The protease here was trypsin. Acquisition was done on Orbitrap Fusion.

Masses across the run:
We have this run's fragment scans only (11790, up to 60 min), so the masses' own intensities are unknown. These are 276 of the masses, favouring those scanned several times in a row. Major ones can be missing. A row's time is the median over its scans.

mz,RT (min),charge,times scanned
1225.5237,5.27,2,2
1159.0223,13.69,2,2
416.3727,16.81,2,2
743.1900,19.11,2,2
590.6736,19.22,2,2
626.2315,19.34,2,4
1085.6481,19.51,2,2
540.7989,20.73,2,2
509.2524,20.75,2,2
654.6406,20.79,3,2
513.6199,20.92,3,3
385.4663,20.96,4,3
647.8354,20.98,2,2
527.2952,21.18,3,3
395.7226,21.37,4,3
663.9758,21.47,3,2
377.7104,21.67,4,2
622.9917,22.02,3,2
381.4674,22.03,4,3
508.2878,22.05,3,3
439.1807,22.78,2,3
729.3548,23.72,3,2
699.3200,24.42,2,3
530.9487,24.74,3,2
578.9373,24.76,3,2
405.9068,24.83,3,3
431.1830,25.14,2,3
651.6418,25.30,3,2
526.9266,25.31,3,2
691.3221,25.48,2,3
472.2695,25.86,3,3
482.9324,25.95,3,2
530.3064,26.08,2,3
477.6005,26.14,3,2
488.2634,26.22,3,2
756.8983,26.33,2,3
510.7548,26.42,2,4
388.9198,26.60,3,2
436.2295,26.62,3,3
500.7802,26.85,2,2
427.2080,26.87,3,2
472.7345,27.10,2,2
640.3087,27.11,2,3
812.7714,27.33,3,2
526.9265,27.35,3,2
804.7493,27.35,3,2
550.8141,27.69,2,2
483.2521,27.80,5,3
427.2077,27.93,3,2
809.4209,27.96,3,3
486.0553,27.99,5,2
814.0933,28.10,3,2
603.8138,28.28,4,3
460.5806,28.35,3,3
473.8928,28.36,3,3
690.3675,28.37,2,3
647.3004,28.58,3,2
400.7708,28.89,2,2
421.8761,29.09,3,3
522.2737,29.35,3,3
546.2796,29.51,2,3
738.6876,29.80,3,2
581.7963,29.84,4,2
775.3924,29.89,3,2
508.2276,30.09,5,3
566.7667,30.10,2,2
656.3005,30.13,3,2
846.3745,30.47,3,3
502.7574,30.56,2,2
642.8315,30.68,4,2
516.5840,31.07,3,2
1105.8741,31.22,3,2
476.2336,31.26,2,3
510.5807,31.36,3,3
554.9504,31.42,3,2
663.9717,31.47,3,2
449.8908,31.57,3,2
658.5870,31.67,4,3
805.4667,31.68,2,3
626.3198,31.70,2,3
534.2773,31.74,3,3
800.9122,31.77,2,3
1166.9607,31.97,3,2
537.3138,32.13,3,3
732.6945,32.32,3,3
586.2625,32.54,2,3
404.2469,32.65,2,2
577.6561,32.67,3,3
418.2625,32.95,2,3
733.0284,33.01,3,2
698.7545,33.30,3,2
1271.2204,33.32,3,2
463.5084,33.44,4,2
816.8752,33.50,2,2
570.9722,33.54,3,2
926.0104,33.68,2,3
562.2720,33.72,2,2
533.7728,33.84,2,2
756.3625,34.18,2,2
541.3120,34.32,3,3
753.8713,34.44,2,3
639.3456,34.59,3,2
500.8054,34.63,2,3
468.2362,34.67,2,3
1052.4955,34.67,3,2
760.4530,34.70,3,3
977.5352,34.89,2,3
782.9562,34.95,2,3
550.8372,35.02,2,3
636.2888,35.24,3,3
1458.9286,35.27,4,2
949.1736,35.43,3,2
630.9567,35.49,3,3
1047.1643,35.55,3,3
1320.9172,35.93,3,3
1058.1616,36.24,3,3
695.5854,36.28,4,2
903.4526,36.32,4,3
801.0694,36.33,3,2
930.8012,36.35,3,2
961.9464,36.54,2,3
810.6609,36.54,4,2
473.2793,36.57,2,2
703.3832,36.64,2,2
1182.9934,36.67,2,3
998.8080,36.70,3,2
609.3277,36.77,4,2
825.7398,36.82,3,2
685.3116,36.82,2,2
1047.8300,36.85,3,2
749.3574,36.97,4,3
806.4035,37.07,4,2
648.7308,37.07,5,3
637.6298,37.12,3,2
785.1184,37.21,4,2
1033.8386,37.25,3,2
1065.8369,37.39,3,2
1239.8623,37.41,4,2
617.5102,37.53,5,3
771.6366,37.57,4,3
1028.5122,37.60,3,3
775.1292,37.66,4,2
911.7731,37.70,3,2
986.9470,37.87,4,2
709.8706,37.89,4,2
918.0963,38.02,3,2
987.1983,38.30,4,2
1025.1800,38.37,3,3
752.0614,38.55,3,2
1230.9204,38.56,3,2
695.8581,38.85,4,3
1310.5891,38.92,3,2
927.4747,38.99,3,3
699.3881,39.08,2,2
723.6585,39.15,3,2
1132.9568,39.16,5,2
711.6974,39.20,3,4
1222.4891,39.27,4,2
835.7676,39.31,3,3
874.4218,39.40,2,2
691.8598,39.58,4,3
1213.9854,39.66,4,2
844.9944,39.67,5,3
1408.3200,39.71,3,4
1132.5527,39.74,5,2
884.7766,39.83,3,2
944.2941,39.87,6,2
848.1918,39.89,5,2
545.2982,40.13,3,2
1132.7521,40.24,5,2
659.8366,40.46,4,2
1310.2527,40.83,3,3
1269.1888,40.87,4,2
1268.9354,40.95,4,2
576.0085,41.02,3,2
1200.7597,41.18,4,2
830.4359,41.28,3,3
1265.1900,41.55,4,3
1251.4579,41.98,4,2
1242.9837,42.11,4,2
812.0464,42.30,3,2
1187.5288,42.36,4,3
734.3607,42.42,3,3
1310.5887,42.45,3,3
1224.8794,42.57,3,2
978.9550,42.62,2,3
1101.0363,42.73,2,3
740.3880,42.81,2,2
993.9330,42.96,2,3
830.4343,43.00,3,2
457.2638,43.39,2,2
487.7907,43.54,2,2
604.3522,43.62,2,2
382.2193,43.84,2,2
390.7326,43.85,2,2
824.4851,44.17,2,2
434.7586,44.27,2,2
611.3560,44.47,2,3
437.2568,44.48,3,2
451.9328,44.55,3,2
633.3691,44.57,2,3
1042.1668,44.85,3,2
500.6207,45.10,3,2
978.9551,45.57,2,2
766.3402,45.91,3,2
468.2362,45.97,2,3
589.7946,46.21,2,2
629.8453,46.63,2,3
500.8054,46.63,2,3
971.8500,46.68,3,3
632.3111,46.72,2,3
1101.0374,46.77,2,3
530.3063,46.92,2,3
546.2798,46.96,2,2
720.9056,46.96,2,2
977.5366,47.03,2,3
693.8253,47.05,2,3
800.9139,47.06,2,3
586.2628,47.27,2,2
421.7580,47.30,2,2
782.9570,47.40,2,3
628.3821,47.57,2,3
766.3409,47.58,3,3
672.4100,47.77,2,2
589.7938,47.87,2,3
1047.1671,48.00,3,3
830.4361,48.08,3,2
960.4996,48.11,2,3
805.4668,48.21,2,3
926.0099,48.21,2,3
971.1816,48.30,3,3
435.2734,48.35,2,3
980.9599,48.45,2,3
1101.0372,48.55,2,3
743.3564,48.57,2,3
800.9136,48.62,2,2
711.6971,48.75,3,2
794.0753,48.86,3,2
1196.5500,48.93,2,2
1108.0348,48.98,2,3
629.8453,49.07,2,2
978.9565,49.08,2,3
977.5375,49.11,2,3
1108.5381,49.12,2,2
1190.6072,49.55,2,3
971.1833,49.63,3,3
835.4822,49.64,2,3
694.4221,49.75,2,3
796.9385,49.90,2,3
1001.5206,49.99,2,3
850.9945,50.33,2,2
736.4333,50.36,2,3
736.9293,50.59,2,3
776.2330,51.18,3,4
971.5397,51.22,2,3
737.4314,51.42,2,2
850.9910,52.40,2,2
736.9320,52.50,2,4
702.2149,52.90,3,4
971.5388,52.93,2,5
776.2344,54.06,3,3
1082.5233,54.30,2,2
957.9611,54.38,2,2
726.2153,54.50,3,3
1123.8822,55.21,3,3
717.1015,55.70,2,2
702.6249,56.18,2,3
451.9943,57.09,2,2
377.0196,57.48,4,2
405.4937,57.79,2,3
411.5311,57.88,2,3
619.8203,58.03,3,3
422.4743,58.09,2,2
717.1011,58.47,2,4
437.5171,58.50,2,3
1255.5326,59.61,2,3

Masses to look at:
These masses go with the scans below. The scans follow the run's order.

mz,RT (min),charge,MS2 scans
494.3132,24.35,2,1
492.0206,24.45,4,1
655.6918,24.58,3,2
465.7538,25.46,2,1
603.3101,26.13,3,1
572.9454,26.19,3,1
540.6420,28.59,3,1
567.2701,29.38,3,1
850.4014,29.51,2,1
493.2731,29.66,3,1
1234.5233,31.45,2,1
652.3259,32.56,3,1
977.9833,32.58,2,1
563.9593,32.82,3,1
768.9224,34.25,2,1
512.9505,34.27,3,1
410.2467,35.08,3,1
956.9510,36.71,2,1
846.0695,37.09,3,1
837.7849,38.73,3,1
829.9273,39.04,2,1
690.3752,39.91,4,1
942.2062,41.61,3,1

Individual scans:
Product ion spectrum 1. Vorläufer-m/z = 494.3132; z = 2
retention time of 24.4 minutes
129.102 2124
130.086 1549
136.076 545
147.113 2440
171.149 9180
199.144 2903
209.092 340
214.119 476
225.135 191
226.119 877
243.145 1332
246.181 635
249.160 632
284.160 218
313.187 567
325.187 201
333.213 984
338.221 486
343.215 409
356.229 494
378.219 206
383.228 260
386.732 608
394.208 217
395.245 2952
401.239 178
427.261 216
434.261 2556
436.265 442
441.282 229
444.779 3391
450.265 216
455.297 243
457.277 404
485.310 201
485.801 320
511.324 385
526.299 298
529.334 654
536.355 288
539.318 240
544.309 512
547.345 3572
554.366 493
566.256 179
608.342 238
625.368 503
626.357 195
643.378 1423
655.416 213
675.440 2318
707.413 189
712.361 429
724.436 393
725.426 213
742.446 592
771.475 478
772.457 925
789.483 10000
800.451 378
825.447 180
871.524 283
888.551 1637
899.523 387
Plausible peptides:
1) VVNKLTSVK, probability 0.99
Fragment annotation: 789.483 [y(7)] | 171.149 [a(2)] | 547.345 [y(5)] | 444.779 [y(8) 2+] | 395.245 [y(7) 2+] | 199.144 [b(2)] | 434.261 [y(4)] | 147.113 [y(1)] | 675.440 [y(6)] | 129.102 [y(1)-H2O] | 888.551 [y(8)] | 130.086 [y(1)-NH3] | 243.145 [NK internal] | 333.213 [y(3)] | 772.457 [y(7)-NH3] | 529.334 [y(5)-H2O] | 246.181 [y(2)] | 386.732 [y(7)-NH3 2+] | 742.446 [b(7)] | 313.187 [b(3)] | 356.229 [NKL internal] | 554.366 [b(5)] | 338.221 [y(6) 2+] | 771.475 [y(7)-H2O] | 214.119 [VN internal] | 436.265 [y(8)-NH3 2+] | 457.277 [NKLT internal] | 724.436 [b(7)-H2O] | 485.801 [p-NH3 2+] | 536.355 [b(5)-H2O] | 871.524 [y(8)-NH3] | 455.297 [VNKL internal] | 441.282 [b(4)] | 655.416 [b(6)] | 725.426 [b(7)-NH3] | 485.310 [p-H2O 2+] | 401.239 [LTSV internal]

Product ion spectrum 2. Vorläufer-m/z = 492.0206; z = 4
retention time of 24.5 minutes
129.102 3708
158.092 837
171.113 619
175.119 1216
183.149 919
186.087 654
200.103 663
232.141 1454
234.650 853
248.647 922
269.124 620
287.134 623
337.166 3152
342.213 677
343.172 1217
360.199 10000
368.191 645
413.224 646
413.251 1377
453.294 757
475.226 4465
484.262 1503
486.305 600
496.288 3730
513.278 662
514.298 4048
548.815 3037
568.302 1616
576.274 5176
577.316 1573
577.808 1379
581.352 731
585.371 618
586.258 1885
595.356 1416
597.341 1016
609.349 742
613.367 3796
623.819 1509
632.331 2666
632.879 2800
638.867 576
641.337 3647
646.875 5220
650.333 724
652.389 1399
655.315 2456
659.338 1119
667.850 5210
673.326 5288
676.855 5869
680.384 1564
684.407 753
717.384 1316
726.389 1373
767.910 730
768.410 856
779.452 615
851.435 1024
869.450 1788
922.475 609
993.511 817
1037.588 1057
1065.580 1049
Plausible peptides:
1) KVNATVAQQRPVPTDQGR, probability 0.99
Fragment annotation: 360.199 [y(3)] | 676.855 [y(12) 2+] | 673.326 [y(6)] | 646.875 [b(12) 2+] | 667.850 [y(12)-H2O 2+] | 576.274 [y(5)] | 475.226 [y(4)] | 514.298 [b(5)] | 613.367 [b(6)] | 496.288 [b(5)-H2O] | 641.337 [y(11) 2+] | 337.166 [y(6) 2+] | 548.815 [b(10) 2+] | 632.331 [y(11)-H2O 2+] | 655.315 [y(6)-H2O] | 869.450 [y(8)] | 568.302 [y(10)-H2O 2+] | 484.262 [AQQR internal] | 232.141 [y(2)] | 595.356 [b(6)-H2O] | 413.251 [b(4)] | 726.389 [y(13) 2+] | 717.384 [y(13)-H2O 2+] | 343.172 [y(3)-NH3] | 175.119 [y(1)] | 851.435 [y(8)-H2O] | 597.341 [b(11) 2+] | 248.647 [b(5)-H2O 2+] | 768.410 [y(14)-H2O 2+ isotope] | 158.092 [y(1)-NH3] | 684.407 [b(7)] | 767.910 [y(14)-H2O 2+] | 342.213 [b(3)] | 200.103 [AQ internal] | 513.278 [y(9) 2+] | 186.087 [NA internal] | 413.224 [QQR internal] | 287.134 [NAT internal] | 269.124 [NAT-H2O internal] | 171.113 [VA internal] | 585.371 [a(6)] | 486.305 [a(5)]

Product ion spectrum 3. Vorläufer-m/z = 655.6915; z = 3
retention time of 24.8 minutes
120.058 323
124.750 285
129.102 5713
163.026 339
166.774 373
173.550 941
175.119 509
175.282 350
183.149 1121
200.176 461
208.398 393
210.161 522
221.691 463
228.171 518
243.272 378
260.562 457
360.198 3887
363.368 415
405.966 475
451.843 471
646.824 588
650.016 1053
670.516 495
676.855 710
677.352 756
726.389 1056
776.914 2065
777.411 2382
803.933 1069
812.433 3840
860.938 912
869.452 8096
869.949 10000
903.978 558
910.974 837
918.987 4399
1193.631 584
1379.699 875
The same neutral mass as scan 2, at another charge and at about the same time. The peaks in common include that scan's y(1), y(3), y(8), y(12) 2+ and y(13) 2+.
Plausible peptides:
1) KVNATVAQQRPVPTDQGR, probability 0.99
Fragment annotation: 869.452 [y(8)] | 918.987 [y(17) 2+] | 360.198 [y(3)] | 812.433 [y(15) 2+] | 777.411 [y(14) 2+ isotope] | 776.914 [y(14) 2+] | 726.389 [y(13) 2+] | 650.016 [p-NH3 3+] | 860.938 [y(16)-NH3 2+] | 677.352 [y(12) 2+ isotope] | 676.855 [y(12) 2+] | 210.161 [b(2)-H2O] | 228.171 [b(2)] | 175.119 [y(1)] | 200.176 [a(2)]

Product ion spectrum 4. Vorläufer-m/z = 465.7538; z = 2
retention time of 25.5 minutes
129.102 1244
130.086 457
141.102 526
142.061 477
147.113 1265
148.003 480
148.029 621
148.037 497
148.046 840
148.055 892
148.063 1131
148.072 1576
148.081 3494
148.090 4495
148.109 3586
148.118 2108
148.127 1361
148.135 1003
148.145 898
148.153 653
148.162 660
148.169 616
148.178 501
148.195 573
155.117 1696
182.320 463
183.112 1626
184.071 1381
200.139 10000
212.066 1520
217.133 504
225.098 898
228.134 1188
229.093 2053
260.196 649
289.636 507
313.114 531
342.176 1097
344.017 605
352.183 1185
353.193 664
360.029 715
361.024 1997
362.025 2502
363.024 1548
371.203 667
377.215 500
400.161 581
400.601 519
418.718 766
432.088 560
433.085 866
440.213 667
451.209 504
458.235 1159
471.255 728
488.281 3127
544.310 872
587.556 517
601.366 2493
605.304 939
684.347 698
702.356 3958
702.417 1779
Plausible peptides:
1) NNTLNNIK, probability 0.98
Fragment annotation: 488.281 [y(4)] | 601.366 [y(5)] | 229.093 [b(2)] | 702.417 [y(6)] | 212.066 [b(2)-NH3] | 147.113 [y(1)] | 129.102 [y(1)-H2O] | 471.255 [y(4)-NH3] | 260.196 [y(2)] | 313.114 [b(3)-NH3] | 130.086 [y(1)-NH3]

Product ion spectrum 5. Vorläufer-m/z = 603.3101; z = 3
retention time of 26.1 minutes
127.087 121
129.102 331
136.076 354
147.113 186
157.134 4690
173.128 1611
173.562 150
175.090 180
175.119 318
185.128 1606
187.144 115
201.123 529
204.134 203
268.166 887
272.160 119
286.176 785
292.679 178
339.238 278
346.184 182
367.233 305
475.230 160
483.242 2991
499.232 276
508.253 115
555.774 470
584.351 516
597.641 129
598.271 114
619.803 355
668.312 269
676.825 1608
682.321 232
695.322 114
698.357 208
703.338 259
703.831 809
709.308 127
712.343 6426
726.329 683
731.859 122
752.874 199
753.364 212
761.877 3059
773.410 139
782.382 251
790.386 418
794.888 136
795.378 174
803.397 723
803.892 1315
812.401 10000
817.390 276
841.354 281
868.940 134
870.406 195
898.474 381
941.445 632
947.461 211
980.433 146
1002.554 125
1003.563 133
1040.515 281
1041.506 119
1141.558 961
Plausible peptides:
1) AITVANQIRDQDHNGR, probability 0.99
Fragment annotation: 812.401 [y(14) 2+] | 712.343 [y(12) 2+] | 157.134 [a(2)] | 761.877 [y(13) 2+] | 483.242 [y(4)] | 173.128 [TV-CO internal] | 676.825 [y(11) 2+] | 185.128 [b(2)] | 803.892 [y(14)-NH3 2+] | 268.166 [b(3)-H2O] | 703.831 [y(12)-NH3 2+] | 286.176 [b(3)] | 803.397 [y(14)-H2O 2+] | 726.329 [y(6)] | 201.123 [TV internal] | 555.774 [y(9) 2+] | 619.803 [y(10) 2+] | 175.119 [y(1)] | 367.233 [b(4)-H2O] | 841.354 [y(7)] | 499.232 [y(8) 2+] | 668.312 [y(11)-NH3 2+] | 703.338 [y(12)-H2O 2+] | 753.364 [y(13)-NH3 2+] | 752.874 [y(13)-H2O 2+] | 346.184 [y(3)] | 980.433 [y(8)-NH3] | 868.940 [y(15) 2+] | 597.641 [p-NH3 3+] | 709.308 [y(6)-NH3] | 272.160 [TVA internal] | 508.253 [y(13) 3+] | 598.271 [y(5)]

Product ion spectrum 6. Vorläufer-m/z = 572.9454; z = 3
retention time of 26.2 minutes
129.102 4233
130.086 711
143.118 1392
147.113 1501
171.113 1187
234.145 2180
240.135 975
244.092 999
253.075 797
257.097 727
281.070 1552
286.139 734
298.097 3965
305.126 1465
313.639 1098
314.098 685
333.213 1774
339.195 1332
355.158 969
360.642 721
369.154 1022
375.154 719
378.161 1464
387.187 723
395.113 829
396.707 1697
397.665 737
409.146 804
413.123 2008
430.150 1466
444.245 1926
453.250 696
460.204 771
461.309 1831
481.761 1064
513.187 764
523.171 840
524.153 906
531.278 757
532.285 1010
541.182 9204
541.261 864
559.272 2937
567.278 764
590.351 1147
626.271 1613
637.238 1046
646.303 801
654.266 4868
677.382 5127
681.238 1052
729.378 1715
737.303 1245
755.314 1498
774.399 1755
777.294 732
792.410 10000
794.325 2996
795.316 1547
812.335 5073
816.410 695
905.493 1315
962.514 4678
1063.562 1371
Plausible peptides:
1) C(+57.02)HDQLTGLDSEKVSK, probability 0.99
Fragment annotation: 792.410 [y(7)] | 541.182 [b(4)] | 677.382 [y(6)] | 812.335 [b(7)] | 654.266 [b(5)] | 962.514 [y(9)] | 129.102 [y(1)-H2O] | 298.097 [b(2)] | 794.325 [b(7)-H2O] | 234.145 [y(2)] | 413.123 [b(3)] | 444.245 [y(8)-H2O 2+] | 461.309 [y(4)] | 333.213 [y(3)] | 774.399 [y(7)-H2O] | 396.707 [y(7) 2+] | 626.271 [a(5)] | 795.316 [b(7)-NH3] | 147.113 [y(1)] | 755.314 [b(6)] | 378.161 [b(6) 2+] | 143.118 [GL-CO internal] | 1063.562 [y(10)] | 339.195 [y(6) 2+] | 905.493 [y(8)] | 737.303 [b(6)-H2O] | 171.113 [GL internal] | 590.351 [y(5)] | 481.761 [y(9) 2+] | 637.238 [b(5)-NH3] | 369.154 [b(6)-H2O 2+] | 532.285 [y(10) 2+] | 244.092 [DQ internal] | 524.153 [b(4)-NH3] | 523.171 [b(4)-H2O] | 395.113 [b(3)-H2O] | 460.204 [DSEK internal] | 513.187 [a(4)] | 397.665 [b(7)-H2O 2+] | 286.139 [GLD internal] | 387.187 [TGLD internal] | 130.086 [y(1)-NH3] | 453.250 [y(8) 2+]

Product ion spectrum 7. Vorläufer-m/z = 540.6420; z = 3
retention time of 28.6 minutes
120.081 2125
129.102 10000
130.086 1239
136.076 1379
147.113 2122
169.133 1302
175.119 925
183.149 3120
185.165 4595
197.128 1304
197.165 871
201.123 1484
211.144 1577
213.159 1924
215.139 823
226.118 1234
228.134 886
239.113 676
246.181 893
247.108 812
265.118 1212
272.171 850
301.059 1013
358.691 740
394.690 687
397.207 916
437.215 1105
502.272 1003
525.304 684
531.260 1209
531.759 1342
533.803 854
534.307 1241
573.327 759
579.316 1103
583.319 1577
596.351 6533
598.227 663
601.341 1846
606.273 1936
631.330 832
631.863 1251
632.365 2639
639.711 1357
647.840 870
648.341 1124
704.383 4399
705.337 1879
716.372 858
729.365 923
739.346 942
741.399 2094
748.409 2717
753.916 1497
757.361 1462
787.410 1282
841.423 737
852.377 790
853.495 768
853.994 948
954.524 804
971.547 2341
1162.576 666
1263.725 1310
Plausible peptides:
1) LVLEGHPERETIVK, probability 0.99
Fragment annotation: 129.102 [y(1)-H2O] | 185.165 [a(2)] | 704.383 [y(12) 2+] | 971.547 [y(8)] | 147.113 [y(1)] | 213.159 [b(2)] | 583.319 [y(10) 2+] | 753.916 [y(13) 2+] | 130.086 [y(1)-NH3] | 648.341 [y(11) 2+ isotope] | 437.215 [LEGH internal] | 246.181 [y(2)] | 647.840 [y(11) 2+] | 631.330 [b(11) 2+] | 954.524 [y(8)-NH3]

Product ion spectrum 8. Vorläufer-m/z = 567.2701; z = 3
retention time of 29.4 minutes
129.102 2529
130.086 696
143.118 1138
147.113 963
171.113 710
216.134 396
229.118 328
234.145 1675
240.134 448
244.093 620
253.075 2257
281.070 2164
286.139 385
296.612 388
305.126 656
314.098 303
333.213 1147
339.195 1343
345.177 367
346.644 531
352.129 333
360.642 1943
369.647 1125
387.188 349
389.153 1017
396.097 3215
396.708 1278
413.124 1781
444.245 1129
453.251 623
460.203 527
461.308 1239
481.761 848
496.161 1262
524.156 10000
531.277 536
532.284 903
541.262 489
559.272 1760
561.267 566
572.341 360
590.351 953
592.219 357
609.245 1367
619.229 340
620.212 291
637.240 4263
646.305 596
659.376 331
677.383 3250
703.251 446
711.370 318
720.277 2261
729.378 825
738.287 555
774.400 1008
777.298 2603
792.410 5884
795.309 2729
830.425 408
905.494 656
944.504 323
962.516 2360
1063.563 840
Relative to scan 6, the neutral mass is about 17.03 Da lighter. Shared peaks include that scan's y(7), y(7) 2+, y(8), y(8) 2+, y(9), y(9) 2+, y(10) and y(10) 2+. Moved by the same mass: that scan's b(2) to 281.070, b(3) to 396.097, b(4) to 524.156, b(5) to 637.240, b(6) to 738.287.
Plausible peptides:
1) C(+39.99)HDQLTGLDSEKVSK, probability 0.75
2) anything else, probability 0.25
Fragment annotation: 524.156 [b(4)] | 792.410 [y(7)] | 637.240 [b(5)] | 677.383 [y(6)] | 396.097 [b(3)] | 795.309 [b(7)] | 777.298 [b(7)-H2O] | 129.102 [y(1)-H2O] | 962.516 [y(9)] | 720.277 [b(6)-H2O] | 253.075 [a(2)] | 281.070 [b(2)] | 360.642 [b(6)-H2O 2+] | 234.145 [y(2)] | 609.245 [a(5)] | 339.195 [y(6) 2+] | 396.708 [y(7) 2+] | 496.161 [a(4)] | 461.308 [y(4)] | 333.213 [y(3)] | 143.118 [GL-CO internal] | 444.245 [y(8)-H2O 2+] | 369.647 [b(6) 2+] | 389.153 [b(7)-H2O 2+] | 774.400 [y(7)-H2O] | 147.113 [y(1)] | 590.351 [y(5)] | 532.284 [y(10) 2+] | 481.761 [y(9) 2+] | 1063.563 [y(10)] | 171.113 [GL internal] | 130.086 [y(1)-NH3] | 905.494 [y(8)] | 453.251 [y(8) 2+] | 244.093 [DQ internal] | 561.267 [p-H2O 3+] | 738.287 [b(6)] | 460.203 [DSEK internal] | 216.134 [y(2)-H2O] | 286.139 [GLD internal] | 345.177 [SEK internal] | 572.341 [y(5)-H2O] | 387.188 [TGLD internal] | 619.229 [b(5)-H2O] | 659.376 [y(6)-H2O] | 229.118 [LD internal] | 944.504 [y(9)-H2O] | 620.212 [b(5)-NH3]

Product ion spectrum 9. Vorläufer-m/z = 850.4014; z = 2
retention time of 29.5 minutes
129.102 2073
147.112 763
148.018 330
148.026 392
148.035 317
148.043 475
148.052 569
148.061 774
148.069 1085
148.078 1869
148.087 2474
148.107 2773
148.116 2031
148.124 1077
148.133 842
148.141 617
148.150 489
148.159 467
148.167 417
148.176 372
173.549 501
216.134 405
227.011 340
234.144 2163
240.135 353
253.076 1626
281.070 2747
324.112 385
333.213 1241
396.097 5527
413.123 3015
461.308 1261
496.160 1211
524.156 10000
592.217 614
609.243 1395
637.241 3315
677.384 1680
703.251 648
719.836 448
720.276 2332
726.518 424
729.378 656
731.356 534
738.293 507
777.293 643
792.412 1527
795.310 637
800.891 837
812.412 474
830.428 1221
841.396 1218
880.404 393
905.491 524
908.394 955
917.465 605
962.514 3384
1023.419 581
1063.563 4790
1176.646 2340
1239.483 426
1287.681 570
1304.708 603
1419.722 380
Compared with scan 6, the neutral mass is about 17.03 Da lighter. Shared peaks include scan 6's y(2), y(3), y(4), y(6), y(7), y(8), y(9) and y(10). Moved by the same mass: that scan's b(2) to 281.070, b(3) to 396.097, b(4) to 524.156, b(5) to 637.241, b(6) to 738.293.
Plausible peptides:
1) C(+39.99)HDQLTGLDSEKVSK, probability 0.75
2) anything else, probability 0.25
Fragment annotation: 524.156 [b(4)] | 396.097 [b(3)] | 1063.563 [y(10)] | 962.514 [y(9)] | 637.241 [b(5)] | 281.070 [b(2)] | 1176.646 [y(11)] | 720.276 [b(6)-H2O] | 234.144 [y(2)] | 129.102 [y(1)-H2O] | 677.384 [y(6)] | 253.076 [a(2)] | 792.412 [y(7)] | 609.243 [a(5)] | 461.308 [y(4)] | 333.213 [y(3)] | 841.396 [p-H2O 2+] | 496.160 [a(4)] | 908.394 [b(8)] | 147.112 [y(1)] | 777.293 [b(7)-H2O] | 795.310 [b(7)] | 1304.708 [y(12)] | 1023.419 [b(9)] | 1287.681 [y(12)-NH3] | 905.491 [y(8)] | 738.293 [b(6)] | 1239.483 [b(11)] | 216.134 [y(2)-H2O] | 1419.722 [y(13)]

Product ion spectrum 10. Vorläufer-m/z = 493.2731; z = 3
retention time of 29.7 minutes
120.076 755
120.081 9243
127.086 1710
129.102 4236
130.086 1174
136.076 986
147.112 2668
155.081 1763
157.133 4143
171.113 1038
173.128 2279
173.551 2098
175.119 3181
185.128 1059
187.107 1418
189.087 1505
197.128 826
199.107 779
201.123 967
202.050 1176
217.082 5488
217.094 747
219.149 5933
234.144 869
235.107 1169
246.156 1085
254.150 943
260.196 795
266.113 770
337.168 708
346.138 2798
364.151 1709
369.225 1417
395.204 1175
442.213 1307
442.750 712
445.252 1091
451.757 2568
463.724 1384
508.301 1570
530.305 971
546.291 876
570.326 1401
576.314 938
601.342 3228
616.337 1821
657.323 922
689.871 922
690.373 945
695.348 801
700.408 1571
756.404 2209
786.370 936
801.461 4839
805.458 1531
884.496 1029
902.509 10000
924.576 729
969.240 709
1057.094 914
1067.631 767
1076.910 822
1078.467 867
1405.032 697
Plausible peptides:
1) VFSEIPTKDKWK, probability 0.99
Fragment annotation: 902.509 [b(8)] | 120.081 [immonium F] | 219.149 [a(2)] | 129.102 [y(1)-H2O] | 346.138 [FSE-H2O internal] | 147.112 [y(1)] | 451.757 [b(8) 2+] | 756.404 [PTKDKW internal] | 616.337 [y(10) 2+] | 364.151 [FSE internal] | 508.301 [y(8) 2+] | 805.458 [y(6)] | 130.086 [y(1)-NH3] | 884.496 [b(8)-H2O] | 690.373 [y(11) 2+ isotope] | 576.314 [y(4)] | 689.871 [y(11) 2+] | 442.750 [b(8)-H2O 2+]
Apparently also in the isolation window: AITVANQIR, 2+, precursor 493.29. Ions: 175.119 [y(1)] | 185.128 [b(2)] | 530.305 [y(4)] | 570.326 [b(6)] | 601.342 [y(5)] | 700.408 [y(6)] | 801.461 [y(7)]

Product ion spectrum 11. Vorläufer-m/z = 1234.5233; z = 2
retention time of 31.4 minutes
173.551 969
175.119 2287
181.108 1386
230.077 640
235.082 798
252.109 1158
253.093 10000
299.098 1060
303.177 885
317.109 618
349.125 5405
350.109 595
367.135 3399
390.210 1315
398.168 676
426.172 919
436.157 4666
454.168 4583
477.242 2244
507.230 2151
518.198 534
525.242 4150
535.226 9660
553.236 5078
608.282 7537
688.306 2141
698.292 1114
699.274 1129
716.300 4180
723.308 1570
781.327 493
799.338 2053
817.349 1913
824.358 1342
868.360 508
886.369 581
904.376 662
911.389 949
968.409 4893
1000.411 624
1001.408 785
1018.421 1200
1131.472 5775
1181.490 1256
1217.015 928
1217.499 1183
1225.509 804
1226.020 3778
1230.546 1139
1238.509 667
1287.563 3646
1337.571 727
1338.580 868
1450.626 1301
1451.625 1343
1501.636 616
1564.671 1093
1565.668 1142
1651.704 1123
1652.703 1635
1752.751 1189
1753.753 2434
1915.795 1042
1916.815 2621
Plausible peptides:
1) HDNSVYTSNYGVYGSTDMSSQR, probability 0.99
Fragment annotation: 253.093 [b(2)] | 535.226 [b(5)-H2O] | 608.282 [y(5)] | 1131.472 [y(10)] | 349.125 [b(3)-H2O] | 553.236 [b(5)] | 968.409 [y(9)] | 436.157 [b(4)-H2O] | 454.168 [b(4)] | 716.300 [b(6)] | 525.242 [a(5)] | 1226.020 [p-NH3 2+] | 1287.563 [y(12)] | 367.135 [b(3)] | 1753.753 [y(16) isotope] | 175.119 [y(1)] | 477.242 [y(4)] | 688.306 [a(6)] | 799.338 [b(7)-H2O] | 817.349 [b(7)] | 1652.703 [y(15) isotope] | 723.308 [y(6)] | 1451.625 [y(13) isotope] | 824.358 [y(7)] | 390.210 [y(3)] | 1450.626 [y(13)] | 1181.490 [b(10)] | 1018.421 [b(9)] | 1752.751 [y(16)] | 1565.668 [y(14) isotope] | 1230.546 [y(11)] | 699.274 [b(6)-NH3] | 1651.704 [y(15)] | 698.292 [b(6)-H2O] | 1564.671 [y(14)] | 299.098 [DNS-H2O internal] | 911.389 [y(8)] | 426.172 [a(4)] | 303.177 [y(2)] | 1338.580 [b(12) isotope] | 1225.509 [p-H2O 2+] | 235.082 [b(2)-H2O] | 1001.408 [b(9)-H2O isotope] | 1337.571 [b(12)] | 1238.509 [b(11)] | 904.376 [b(8)] | 230.077 [DN internal] | 1000.411 [b(9)-H2O] | 317.109 [DNS internal] | 350.109 [b(3)-NH3] | 886.369 [b(8)-H2O] | 868.360 [y(16)-NH3 2+]

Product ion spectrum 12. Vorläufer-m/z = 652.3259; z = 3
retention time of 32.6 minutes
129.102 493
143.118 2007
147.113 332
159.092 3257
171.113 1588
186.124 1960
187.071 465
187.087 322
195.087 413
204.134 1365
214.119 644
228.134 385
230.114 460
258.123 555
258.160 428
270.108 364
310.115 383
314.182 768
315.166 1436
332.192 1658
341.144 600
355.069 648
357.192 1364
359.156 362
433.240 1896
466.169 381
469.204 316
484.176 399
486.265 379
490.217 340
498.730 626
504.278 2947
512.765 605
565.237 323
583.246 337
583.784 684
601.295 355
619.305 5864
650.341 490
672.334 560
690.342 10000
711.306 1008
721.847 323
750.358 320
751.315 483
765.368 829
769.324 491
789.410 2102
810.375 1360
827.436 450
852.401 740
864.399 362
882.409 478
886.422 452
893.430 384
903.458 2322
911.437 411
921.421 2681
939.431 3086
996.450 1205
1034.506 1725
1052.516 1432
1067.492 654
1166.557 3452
Plausible peptides:
1) VAWVGHDSSINVADATQGK, probability 0.99
Fragment annotation: 690.342 [y(7)] | 619.305 [y(6)] | 1166.557 [b(11)] | 159.092 [immonium W] | 939.431 [b(9)] | 504.278 [y(5)] | 921.421 [b(9)-H2O] | 903.458 [y(9)] | 789.410 [y(8)] | 143.118 [a(2)] | 186.124 [y(2)-H2O] | 433.240 [y(4)] | 1034.506 [b(10)-H2O] | 332.192 [y(3)] | 171.113 [b(2)] | 315.166 [y(3)-NH3] | 1052.516 [b(10)] | 204.134 [y(2)] | 357.192 [b(3)] | 765.368 [b(7)] | 314.182 [y(3)-H2O] | 852.401 [b(8)] | 583.784 [b(11) 2+] | 214.119 [NV internal] | 672.334 [y(7)-H2O] | 258.123 [AW internal] | 129.102 [y(1)-H2O] | 650.341 [b(6)] | 187.071 [AD internal] | 230.114 [TQ internal] | 886.422 [y(9)-NH3] | 195.087 [GH internal] | 911.437 [a(9)] | 228.134 [IN internal] | 310.115 [GHD internal] | 486.265 [y(5)-H2O] | 359.156 [ADAT internal] | 601.295 [y(6)-H2O] | 147.113 [y(1)] | 721.847 [y(14) 2+] | 750.358 [y(15) 2+]

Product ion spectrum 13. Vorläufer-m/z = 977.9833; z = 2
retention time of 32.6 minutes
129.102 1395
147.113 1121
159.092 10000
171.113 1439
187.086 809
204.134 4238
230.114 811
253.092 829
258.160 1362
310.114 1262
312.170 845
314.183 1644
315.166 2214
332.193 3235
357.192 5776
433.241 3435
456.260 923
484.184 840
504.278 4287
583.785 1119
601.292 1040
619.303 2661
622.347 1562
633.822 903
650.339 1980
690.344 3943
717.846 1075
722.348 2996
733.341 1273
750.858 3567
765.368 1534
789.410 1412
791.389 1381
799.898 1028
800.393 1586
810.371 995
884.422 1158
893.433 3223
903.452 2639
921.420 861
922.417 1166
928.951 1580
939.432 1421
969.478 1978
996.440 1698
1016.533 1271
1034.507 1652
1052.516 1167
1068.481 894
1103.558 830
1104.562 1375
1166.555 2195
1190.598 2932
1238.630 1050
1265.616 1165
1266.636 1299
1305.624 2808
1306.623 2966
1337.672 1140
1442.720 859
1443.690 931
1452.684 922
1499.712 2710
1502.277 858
The same neutral mass as scan 12, in a different charge state and at about the same time. The peaks in common include scan 12's y(2), y(3), y(4), y(5), y(6), y(7), y(8) and y(9).
Plausible peptides:
1) VAWVGHDSSINVADATQGK, probability 0.99
Fragment annotation: 159.092 [immonium W] | 357.192 [b(3)] | 504.278 [y(5)] | 204.134 [y(2)] | 690.344 [y(7)] | 433.241 [y(4)] | 332.193 [y(3)] | 1306.623 [y(13) isotope] | 1190.598 [y(12)] | 1305.624 [y(13)] | 1499.712 [y(15)] | 619.303 [y(6)] | 903.452 [y(9)] | 315.166 [y(3)-NH3] | 1166.555 [b(11)] | 650.339 [b(6)] | 969.478 [p-NH3 2+] | 1034.507 [b(10)-H2O] | 314.183 [y(3)-H2O] | 800.393 [y(16) 2+ isotope] | 622.347 [a(6)] | 765.368 [b(7)] | 171.113 [b(2)] | 939.432 [b(9)] | 789.410 [y(8)] | 129.102 [y(1)-H2O] | 1016.533 [y(10)] | 310.114 [GHD internal] | 1052.516 [b(10)] | 1265.616 [b(12)] | 884.422 [y(17)-NH3 2+] | 147.113 [y(1)] | 583.785 [b(11) 2+] | 601.292 [y(6)-H2O] | 799.898 [y(16) 2+] | 456.260 [b(4)] | 921.420 [b(9)-H2O] | 1103.558 [y(11)] | 253.092 [HD internal] | 230.114 [TQ internal]

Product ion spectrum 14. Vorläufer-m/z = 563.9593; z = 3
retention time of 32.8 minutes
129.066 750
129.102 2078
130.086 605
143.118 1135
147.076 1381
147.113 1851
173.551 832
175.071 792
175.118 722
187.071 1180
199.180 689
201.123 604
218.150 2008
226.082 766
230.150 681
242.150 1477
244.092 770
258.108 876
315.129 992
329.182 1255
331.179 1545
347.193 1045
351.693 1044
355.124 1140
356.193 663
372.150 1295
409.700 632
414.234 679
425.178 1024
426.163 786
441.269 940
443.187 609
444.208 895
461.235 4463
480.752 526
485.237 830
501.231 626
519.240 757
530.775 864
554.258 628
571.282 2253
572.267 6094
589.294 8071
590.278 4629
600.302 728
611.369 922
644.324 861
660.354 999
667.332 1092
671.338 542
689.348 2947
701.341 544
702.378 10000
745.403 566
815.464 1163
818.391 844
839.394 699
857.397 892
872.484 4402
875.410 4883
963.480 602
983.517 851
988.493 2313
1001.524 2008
Plausible peptides:
1) SSTKDAVEGLIQNEAK, probability 0.99
Fragment annotation: 702.378 [y(6)] | 589.294 [y(5)] | 572.267 [b(6)-H2O] | 875.410 [b(9)] | 590.278 [b(6)] | 461.235 [y(4)] | 872.484 [y(8)] | 689.348 [b(7)] | 988.493 [b(10)] | 571.282 [y(5)-H2O] | 129.102 [y(1)-H2O] | 218.150 [y(2)] | 1001.524 [y(9)] | 147.113 [y(1)] | 242.150 [IQ internal] | 147.076 [a(2)] | 372.150 [QNE internal] | 329.182 [y(3)-H2O] | 187.071 [DA internal] | 815.464 [y(7)] | 347.193 [y(3)] | 351.693 [y(6) 2+] | 315.129 [NEA internal] | 444.208 [y(4)-NH3] | 857.397 [b(9)-H2O] | 258.108 [b(3)-H2O] | 983.517 [y(9)-H2O] | 818.391 [b(8)] | 485.237 [IQNE internal] | 175.071 [b(2)] | 244.092 [NE internal] | 226.082 [NE-H2O internal] | 519.240 [b(5)] | 230.150 [TK internal] | 414.234 [KDAV internal] | 356.193 [IQN internal] | 409.700 [b(8) 2+] | 501.231 [b(5)-H2O] | 443.187 [QNEA internal] | 130.086 [y(1)-NH3] | 201.123 [y(2)-NH3] | 671.338 [b(7)-H2O]

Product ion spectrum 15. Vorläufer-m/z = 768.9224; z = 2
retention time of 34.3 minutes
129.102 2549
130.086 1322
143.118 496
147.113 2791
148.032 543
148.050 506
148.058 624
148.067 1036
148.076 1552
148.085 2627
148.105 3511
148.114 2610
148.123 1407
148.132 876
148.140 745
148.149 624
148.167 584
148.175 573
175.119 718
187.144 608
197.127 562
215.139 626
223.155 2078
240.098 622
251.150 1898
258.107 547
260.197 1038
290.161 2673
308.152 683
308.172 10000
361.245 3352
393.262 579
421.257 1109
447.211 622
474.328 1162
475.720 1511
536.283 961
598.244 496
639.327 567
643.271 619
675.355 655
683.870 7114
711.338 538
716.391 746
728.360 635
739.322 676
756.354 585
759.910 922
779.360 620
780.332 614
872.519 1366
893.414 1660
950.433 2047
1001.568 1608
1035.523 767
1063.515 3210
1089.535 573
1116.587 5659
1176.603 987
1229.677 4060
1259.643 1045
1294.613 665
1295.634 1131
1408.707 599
Plausible peptides:
1) AVHIDENNGLITIK, probability 0.99
Fragment annotation: 308.172 [b(3)] | 683.870 [y(12) 2+] | 1116.587 [y(10)] | 1229.677 [y(11)] | 361.245 [y(3)] | 1063.515 [b(10)] | 147.113 [y(1)] | 290.161 [b(3)-H2O] | 129.102 [y(1)-H2O] | 223.155 [HI-CO internal] | 950.433 [b(9)] | 251.150 [HI internal] | 893.414 [b(8)] | 1001.568 [y(9)] | 475.720 [b(9) 2+] | 872.519 [y(8)] | 130.086 [y(1)-NH3] | 474.328 [y(4)] | 421.257 [b(4)] | 1259.643 [b(12)-H2O] | 260.197 [y(2)] | 1176.603 [b(11)] | 536.283 [b(5)] | 759.910 [p-H2O 2+] | 1035.523 [a(10)] | 675.355 [y(12)-NH3 2+] | 215.139 [IT internal] | 447.211 [b(8) 2+] | 187.144 [IT-CO internal] | 393.262 [a(4)] | 639.327 [b(12) 2+] | 197.127 [IT-H2O internal] | 143.118 [a(2)]

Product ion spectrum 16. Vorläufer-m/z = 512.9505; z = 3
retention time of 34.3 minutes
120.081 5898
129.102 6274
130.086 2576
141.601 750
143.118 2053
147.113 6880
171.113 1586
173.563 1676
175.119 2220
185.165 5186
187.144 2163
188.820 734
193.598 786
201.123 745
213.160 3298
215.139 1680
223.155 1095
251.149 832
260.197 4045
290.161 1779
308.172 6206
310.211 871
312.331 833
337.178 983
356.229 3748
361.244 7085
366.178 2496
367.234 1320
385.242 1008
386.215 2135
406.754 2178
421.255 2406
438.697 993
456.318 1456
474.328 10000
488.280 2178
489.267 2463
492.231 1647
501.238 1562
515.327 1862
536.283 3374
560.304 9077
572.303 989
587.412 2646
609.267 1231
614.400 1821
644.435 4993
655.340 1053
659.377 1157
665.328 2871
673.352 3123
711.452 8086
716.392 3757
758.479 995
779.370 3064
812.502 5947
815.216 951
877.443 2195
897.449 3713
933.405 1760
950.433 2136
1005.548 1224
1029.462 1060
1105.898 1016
The same neutral mass as scan 15, at another charge and at about the same time. Recurring here: scan 15's b(3), b(4), b(5), b(9), y(1), y(2), y(3) and y(4).
Plausible peptides:
1) AVHIDENNGLITIK, probability 0.99
Fragment annotation: 474.328 [y(4)] | 361.244 [y(3)] | 147.113 [y(1)] | 129.102 [y(1)-H2O] | 308.172 [b(3)] | 644.435 [y(6)] | 260.197 [y(2)] | 536.283 [b(5)] | 779.370 [b(7)] | 665.328 [b(6)] | 587.412 [y(5)] | 130.086 [y(1)-NH3] | 366.178 [HID internal] | 421.255 [b(4)] | 950.433 [b(9)] | 143.118 [a(2)] | 290.161 [b(3)-H2O] | 933.405 [b(9)-NH3] | 171.113 [b(2)] | 456.318 [y(4)-H2O] | 385.242 [GLIT internal] | 758.479 [y(7)] | 438.697 [b(8)-NH3 2+]

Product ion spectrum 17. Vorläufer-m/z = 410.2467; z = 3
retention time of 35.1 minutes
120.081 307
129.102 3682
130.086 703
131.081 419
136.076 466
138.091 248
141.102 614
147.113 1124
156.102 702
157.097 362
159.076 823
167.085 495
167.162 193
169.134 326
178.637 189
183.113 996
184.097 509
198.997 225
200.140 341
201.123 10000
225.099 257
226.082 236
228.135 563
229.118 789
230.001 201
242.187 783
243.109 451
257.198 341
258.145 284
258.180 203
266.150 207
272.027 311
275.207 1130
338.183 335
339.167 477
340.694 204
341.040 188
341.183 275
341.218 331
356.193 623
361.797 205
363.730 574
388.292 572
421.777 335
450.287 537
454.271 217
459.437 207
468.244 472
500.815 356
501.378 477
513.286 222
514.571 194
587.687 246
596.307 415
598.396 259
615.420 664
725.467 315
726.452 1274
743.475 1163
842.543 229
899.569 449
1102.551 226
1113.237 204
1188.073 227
Plausible peptides:
1) DLTGVQNLLKK, probability 0.99
Fragment annotation: 201.123 [a(2)] | 129.102 [y(1)-H2O] | 726.452 [y(6)-NH3] | 743.475 [y(6)] | 275.207 [y(2)] | 147.113 [y(1)] | 159.076 [TG internal] | 229.118 [b(2)] | 242.187 [LK internal] | 130.086 [y(1)-NH3] | 615.420 [y(5)] | 356.193 [QNL internal] | 363.730 [y(6)-NH3 2+] | 388.292 [y(3)] | 228.135 [VQ internal] | 450.287 [y(8) 2+] | 501.378 [y(4)] | 468.244 [b(5)-H2O] | 243.109 [QN internal] | 899.569 [y(8)] | 131.081 [TG-CO internal] | 596.307 [b(6)-H2O] | 157.097 [GV internal] | 500.815 [y(9) 2+] | 200.140 [VQ-CO internal] | 257.198 [y(2)-H2O] | 421.777 [y(7) 2+] | 341.218 [NLL internal] | 258.145 [TGV internal] | 598.396 [y(5)-NH3] | 842.543 [y(7)] | 258.180 [y(2)-NH3]

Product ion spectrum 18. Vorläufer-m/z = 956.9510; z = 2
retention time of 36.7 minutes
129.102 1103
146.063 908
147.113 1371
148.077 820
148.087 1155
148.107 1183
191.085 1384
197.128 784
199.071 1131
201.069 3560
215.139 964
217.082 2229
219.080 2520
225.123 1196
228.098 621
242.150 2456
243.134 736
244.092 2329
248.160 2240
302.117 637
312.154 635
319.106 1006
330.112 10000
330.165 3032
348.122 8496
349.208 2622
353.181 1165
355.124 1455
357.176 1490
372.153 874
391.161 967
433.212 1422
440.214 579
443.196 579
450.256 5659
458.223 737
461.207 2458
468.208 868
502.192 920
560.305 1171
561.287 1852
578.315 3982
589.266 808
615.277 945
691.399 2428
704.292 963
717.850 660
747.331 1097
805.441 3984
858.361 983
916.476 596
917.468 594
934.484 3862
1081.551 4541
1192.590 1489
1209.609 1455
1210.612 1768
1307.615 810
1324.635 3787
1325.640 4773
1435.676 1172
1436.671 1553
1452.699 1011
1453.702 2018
Plausible peptides:
1) MSELQDQFENLQTTTK, probability 0.99
Fragment annotation: 330.112 [b(3)-H2O] | 348.122 [b(3)] | 450.256 [y(4)] | 1325.640 [y(11) isotope] | 1081.551 [y(9)] | 805.441 [y(7)] | 578.315 [y(5)] | 934.484 [y(8)] | 1324.635 [y(11)] | 201.069 [b(2)-H2O] | 330.165 [SEL internal] | 349.208 [y(3)] | 219.080 [b(2)] | 461.207 [b(4)] | 242.150 [LQ internal] | 691.399 [y(6)] | 244.092 [QD internal] | 248.160 [y(2)] | 217.082 [SE internal] | 561.287 [y(5)-NH3] | 1210.612 [y(10) isotope] | 1436.671 [y(12)-NH3 isotope] | 357.176 [LQD internal] | 1192.590 [y(10)-NH3] | 1209.609 [y(10)] | 433.212 [a(4)] | 191.085 [a(2)] | 147.113 [y(1)] | 225.123 [EL-H2O internal] | 1435.676 [y(12)-NH3] | 560.305 [y(5)-H2O] | 199.071 [SE-H2O internal] | 129.102 [y(1)-H2O] | 1452.699 [y(12)] | 391.161 [DQF internal] | 215.139 [EL-CO internal] | 704.292 [b(6)] | 372.153 [QDQ internal] | 1307.615 [y(11)-NH3] | 589.266 [b(5)] | 458.223 [SELQ internal] | 243.134 [EL internal] | 717.850 [y(12)-H2O 2+] | 312.154 [SEL-H2O internal] | 916.476 [y(8)-H2O] | 443.196 [b(4)-H2O]

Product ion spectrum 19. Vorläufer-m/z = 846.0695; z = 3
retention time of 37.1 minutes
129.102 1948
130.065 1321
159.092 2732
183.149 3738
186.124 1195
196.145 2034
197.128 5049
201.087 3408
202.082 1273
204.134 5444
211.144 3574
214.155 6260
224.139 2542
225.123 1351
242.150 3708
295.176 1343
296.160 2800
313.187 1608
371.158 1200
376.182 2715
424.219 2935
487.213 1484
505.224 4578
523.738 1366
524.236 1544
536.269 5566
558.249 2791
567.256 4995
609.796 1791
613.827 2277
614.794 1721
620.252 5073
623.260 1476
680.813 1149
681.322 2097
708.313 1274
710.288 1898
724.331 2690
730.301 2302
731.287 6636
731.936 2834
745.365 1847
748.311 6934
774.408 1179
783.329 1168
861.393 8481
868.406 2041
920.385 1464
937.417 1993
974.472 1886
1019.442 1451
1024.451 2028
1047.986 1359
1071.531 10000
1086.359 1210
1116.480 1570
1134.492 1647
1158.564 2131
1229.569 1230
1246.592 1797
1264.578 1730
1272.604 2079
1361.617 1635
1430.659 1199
Plausible peptides:
1) QLAEPSHWDSLNSPLIQDEGDGK, probability 0.99
Fragment annotation: 1071.531 [y(10)] | 861.393 [y(8)] | 748.311 [y(7)] | 731.287 [y(7)-NH3] | 214.155 [a(2)] | 536.269 [y(10) 2+] | 204.134 [y(2)] | 620.252 [y(6)] | 567.256 [b(10)-H2O 2+] | 505.224 [y(5)] | 183.149 [PL-CO internal] | 242.150 [b(2)] | 211.144 [PL internal] | 201.087 [AE internal] | 424.219 [b(4)-H2O] | 296.160 [b(3)-NH3] | 159.092 [immonium W] | 376.182 [y(4)] | 724.331 [b(13)-H2O 2+] | 224.139 [b(2)-H2O] | 730.301 [y(7)-H2O] | 1158.564 [y(11)] | 1272.604 [y(12)] | 129.102 [y(1)-H2O] | 710.288 [PSHWDS internal] | 974.472 [y(9)] | 745.365 [b(7)-H2O] | 1246.592 [b(11)-H2O] | 1134.492 [b(10)-NH3] | 1361.617 [b(12)-NH3] | 313.187 [b(3)] | 524.236 [b(9)-H2O 2+ isotope] | 487.213 [y(5)-H2O] | 623.260 [PSHWD internal] | 523.738 [b(9)-H2O 2+] | 1047.986 [y(19) 2+] | 225.123 [b(2)-NH3] | 295.176 [b(3)-H2O] | 202.082 [NS internal] | 186.124 [y(2)-H2O] | 680.813 [b(12)-H2O 2+]

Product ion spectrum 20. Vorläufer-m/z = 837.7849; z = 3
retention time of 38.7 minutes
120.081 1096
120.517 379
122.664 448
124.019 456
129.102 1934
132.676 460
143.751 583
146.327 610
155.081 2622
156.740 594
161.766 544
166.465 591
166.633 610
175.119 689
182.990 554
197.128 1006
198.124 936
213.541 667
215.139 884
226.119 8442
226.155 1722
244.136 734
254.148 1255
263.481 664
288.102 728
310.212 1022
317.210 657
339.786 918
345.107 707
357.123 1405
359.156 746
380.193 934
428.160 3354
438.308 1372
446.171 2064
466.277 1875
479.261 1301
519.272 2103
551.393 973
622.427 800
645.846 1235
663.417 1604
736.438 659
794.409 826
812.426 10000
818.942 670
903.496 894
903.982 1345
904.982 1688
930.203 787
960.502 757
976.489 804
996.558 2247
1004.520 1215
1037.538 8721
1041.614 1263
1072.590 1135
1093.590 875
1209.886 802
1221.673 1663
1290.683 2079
Plausible peptides:
1) (+42.01)-MNSALKPVLPQPGVPQPGGQASPAK, probability 0.90
Fragment annotation: 812.426 [y(9)] | 1037.538 [y(11)] | 226.119 [PQ internal] | 428.160 [b(4)-H2O] | 155.081 [PG internal] | 996.558 [b(9)] | 519.272 [y(11) 2+] | 1290.683 [y(14)] | 446.171 [b(4)] | 129.102 [y(1)-H2O] | 226.155 [KP internal] | 1221.673 [b(11)] | 357.123 [b(3)-H2O] | 438.308 [LKPV internal] | 479.261 [PQPGV internal] | 254.148 [PGV internal] | 645.846 [y(14) 2+] | 310.212 [PVL internal] | 197.128 [PV internal] | 198.124 [PQ-CO internal] | 380.193 [PQPG internal] | 794.409 [y(9)-H2O] | 288.102 [b(2)]

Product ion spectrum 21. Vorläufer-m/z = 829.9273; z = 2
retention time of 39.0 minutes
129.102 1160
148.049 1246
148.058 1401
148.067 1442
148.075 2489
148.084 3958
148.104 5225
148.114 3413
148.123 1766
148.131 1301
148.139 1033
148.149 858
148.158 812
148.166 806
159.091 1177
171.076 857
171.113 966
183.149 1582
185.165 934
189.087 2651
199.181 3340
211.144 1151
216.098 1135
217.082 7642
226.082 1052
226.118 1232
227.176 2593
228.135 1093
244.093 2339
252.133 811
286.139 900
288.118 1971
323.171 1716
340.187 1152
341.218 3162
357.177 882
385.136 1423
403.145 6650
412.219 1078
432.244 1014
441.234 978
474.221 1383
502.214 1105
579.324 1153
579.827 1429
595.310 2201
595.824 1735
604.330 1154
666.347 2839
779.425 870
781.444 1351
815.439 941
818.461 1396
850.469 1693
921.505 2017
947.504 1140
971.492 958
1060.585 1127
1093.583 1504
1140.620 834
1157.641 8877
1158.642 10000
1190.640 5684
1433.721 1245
Plausible peptides:
1) SEADVPLETLNLTEK, probability 0.99
Fragment annotation: 1158.642 [y(10) isotope] | 1157.641 [y(10)] | 217.082 [b(2)] | 403.145 [b(4)] | 341.218 [LNL internal] | 189.087 [a(2)] | 288.118 [b(3)] | 579.827 [y(10) 2+ isotope] | 385.136 [b(4)-H2O] | 818.461 [y(7)] | 474.221 [a(5)] | 129.102 [y(1)-H2O] | 604.330 [y(5)] | 579.324 [y(10) 2+] | 340.187 [PLE internal] | 947.504 [y(8)] | 1060.585 [y(9)] | 502.214 [b(5)] | 441.234 [PLET internal] | 286.139 [ADV internal] | 1140.620 [y(10)-NH3]

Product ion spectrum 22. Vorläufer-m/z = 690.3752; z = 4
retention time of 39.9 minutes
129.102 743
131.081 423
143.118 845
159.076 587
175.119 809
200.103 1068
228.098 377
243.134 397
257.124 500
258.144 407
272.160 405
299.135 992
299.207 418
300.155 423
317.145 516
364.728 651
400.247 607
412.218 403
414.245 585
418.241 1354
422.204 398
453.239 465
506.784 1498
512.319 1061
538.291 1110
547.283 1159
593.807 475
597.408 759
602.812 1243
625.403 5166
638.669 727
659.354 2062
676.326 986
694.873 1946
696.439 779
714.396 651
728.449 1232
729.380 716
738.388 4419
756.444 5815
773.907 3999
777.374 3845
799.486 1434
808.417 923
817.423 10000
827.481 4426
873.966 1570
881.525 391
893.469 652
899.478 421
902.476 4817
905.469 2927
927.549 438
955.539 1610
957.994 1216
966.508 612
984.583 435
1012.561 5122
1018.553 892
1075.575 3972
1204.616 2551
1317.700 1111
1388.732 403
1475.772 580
Plausible peptides:
1) LRELLMAQGLSASALEGLKTEEGSVR, probability 0.99
Fragment annotation: 817.423 [y(16) 2+] | 756.444 [b(6)] | 625.403 [b(5)] | 1012.561 [b(9)] | 902.476 [y(18) 2+] | 827.481 [b(7)] | 738.388 [y(14) 2+] | 773.907 [y(15) 2+] | 1075.575 [y(10)] | 777.374 [y(7)] | 905.469 [y(8)] | 1204.616 [y(11)] | 659.354 [y(12) 2+] | 694.873 [y(13) 2+] | 955.539 [b(8)] | 873.966 [y(17) 2+] | 506.784 [b(9) 2+] | 799.486 [a(7)] | 418.241 [y(4)] | 602.812 [y(11) 2+] | 728.449 [a(6)] | 957.994 [y(19)-NH3 2+] | 547.283 [y(5)] | 1317.700 [y(12)] | 538.291 [y(10) 2+] | 200.103 [AQ internal] | 512.319 [b(4)] | 676.326 [y(6)] | 808.417 [y(16)-H2O 2+] | 1018.553 [y(9)] | 175.119 [y(1)] | 597.408 [a(5)] | 729.380 [y(14)-H2O 2+] | 893.469 [y(18)-H2O 2+] | 966.508 [y(19) 2+] | 159.076 [SA internal] | 414.245 [b(7) 2+] | 1475.772 [y(14)] | 317.145 [SASA internal] | 257.124 [AQG internal] | 593.807 [y(11)-H2O 2+] | 453.239 [y(8) 2+] | 927.549 [a(8)] | 131.081 [SA-CO internal] | 300.155 [LEG internal] | 299.207 [GLK internal] | 258.144 [GLS internal] | 272.160 [LSA internal] | 1388.732 [y(13)] | 243.134 [EL internal]

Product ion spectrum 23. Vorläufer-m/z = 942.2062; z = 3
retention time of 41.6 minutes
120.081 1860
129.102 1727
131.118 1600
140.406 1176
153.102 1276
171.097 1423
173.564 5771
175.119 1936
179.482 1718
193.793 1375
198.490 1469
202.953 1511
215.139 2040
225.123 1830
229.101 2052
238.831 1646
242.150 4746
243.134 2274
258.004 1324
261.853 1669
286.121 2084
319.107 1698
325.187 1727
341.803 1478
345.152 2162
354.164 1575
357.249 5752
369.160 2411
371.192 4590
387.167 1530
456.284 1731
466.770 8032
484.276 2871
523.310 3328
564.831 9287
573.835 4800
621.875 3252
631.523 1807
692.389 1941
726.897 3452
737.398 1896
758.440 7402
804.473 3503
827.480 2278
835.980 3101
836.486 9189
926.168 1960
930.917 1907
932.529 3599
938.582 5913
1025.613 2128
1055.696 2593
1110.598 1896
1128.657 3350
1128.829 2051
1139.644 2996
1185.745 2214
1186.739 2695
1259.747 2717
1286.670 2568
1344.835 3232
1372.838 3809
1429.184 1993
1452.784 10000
Plausible peptides:
1) ATRPPPALQITIIPTDNSPQALLLQR, probability 0.90
Fragment annotation: 1452.784 [y(13)] | 564.831 [b(11)-H2O 2+] | 466.770 [b(9) 2+] | 938.582 [y(8)] | 573.835 [b(11) 2+] | 1372.838 [b(13)] | 932.529 [b(9)] | 804.473 [b(8)] | 726.897 [y(13) 2+] | 1128.657 [b(11)-H2O] | 523.310 [b(10) 2+] | 1344.835 [a(13)] | 1139.644 [y(10)] | 1259.747 [b(12)] | 1025.613 [y(9)] | 175.119 [y(1)] | 456.284 [LQIT internal]

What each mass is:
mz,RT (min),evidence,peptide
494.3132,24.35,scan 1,VVNKLTSVK
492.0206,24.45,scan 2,KVNATVAQQRPVPTDQGR
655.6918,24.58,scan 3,KVNATVAQQRPVPTDQGR
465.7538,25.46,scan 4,NNTLNNIK
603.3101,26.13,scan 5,AITVANQIRDQDHNGR
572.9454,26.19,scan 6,C(+57.02)HDQLTGLDSEKVSK
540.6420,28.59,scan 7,LVLEGHPERETIVK
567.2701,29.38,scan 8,C(+39.99)HDQLTGLDSEKVSK (uncertain)
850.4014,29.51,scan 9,C(+39.99)HDQLTGLDSEKVSK (uncertain)
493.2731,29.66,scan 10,VFSEIPTKDKWK
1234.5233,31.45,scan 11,HDNSVYTSNYGVYGSTDMSSQR
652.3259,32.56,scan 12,VAWVGHDSSINVADATQGK
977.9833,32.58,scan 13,VAWVGHDSSINVADATQGK
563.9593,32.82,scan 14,SSTKDAVEGLIQNEAK
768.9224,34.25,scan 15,AVHIDENNGLITIK
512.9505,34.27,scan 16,AVHIDENNGLITIK
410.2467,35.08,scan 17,DLTGVQNLLKK
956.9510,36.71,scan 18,MSELQDQFENLQTTTK
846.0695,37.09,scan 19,QLAEPSHWDSLNSPLIQDEGDGK
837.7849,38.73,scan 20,(+42.01)-MNSALKPVLPQPGVPQPGGQASPAK
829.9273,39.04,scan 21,SEADVPLETLNLTEK
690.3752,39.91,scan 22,LRELLMAQGLSASALEGLKTEEGSVR
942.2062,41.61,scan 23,ATRPPPALQITIIPTDNSPQALLLQR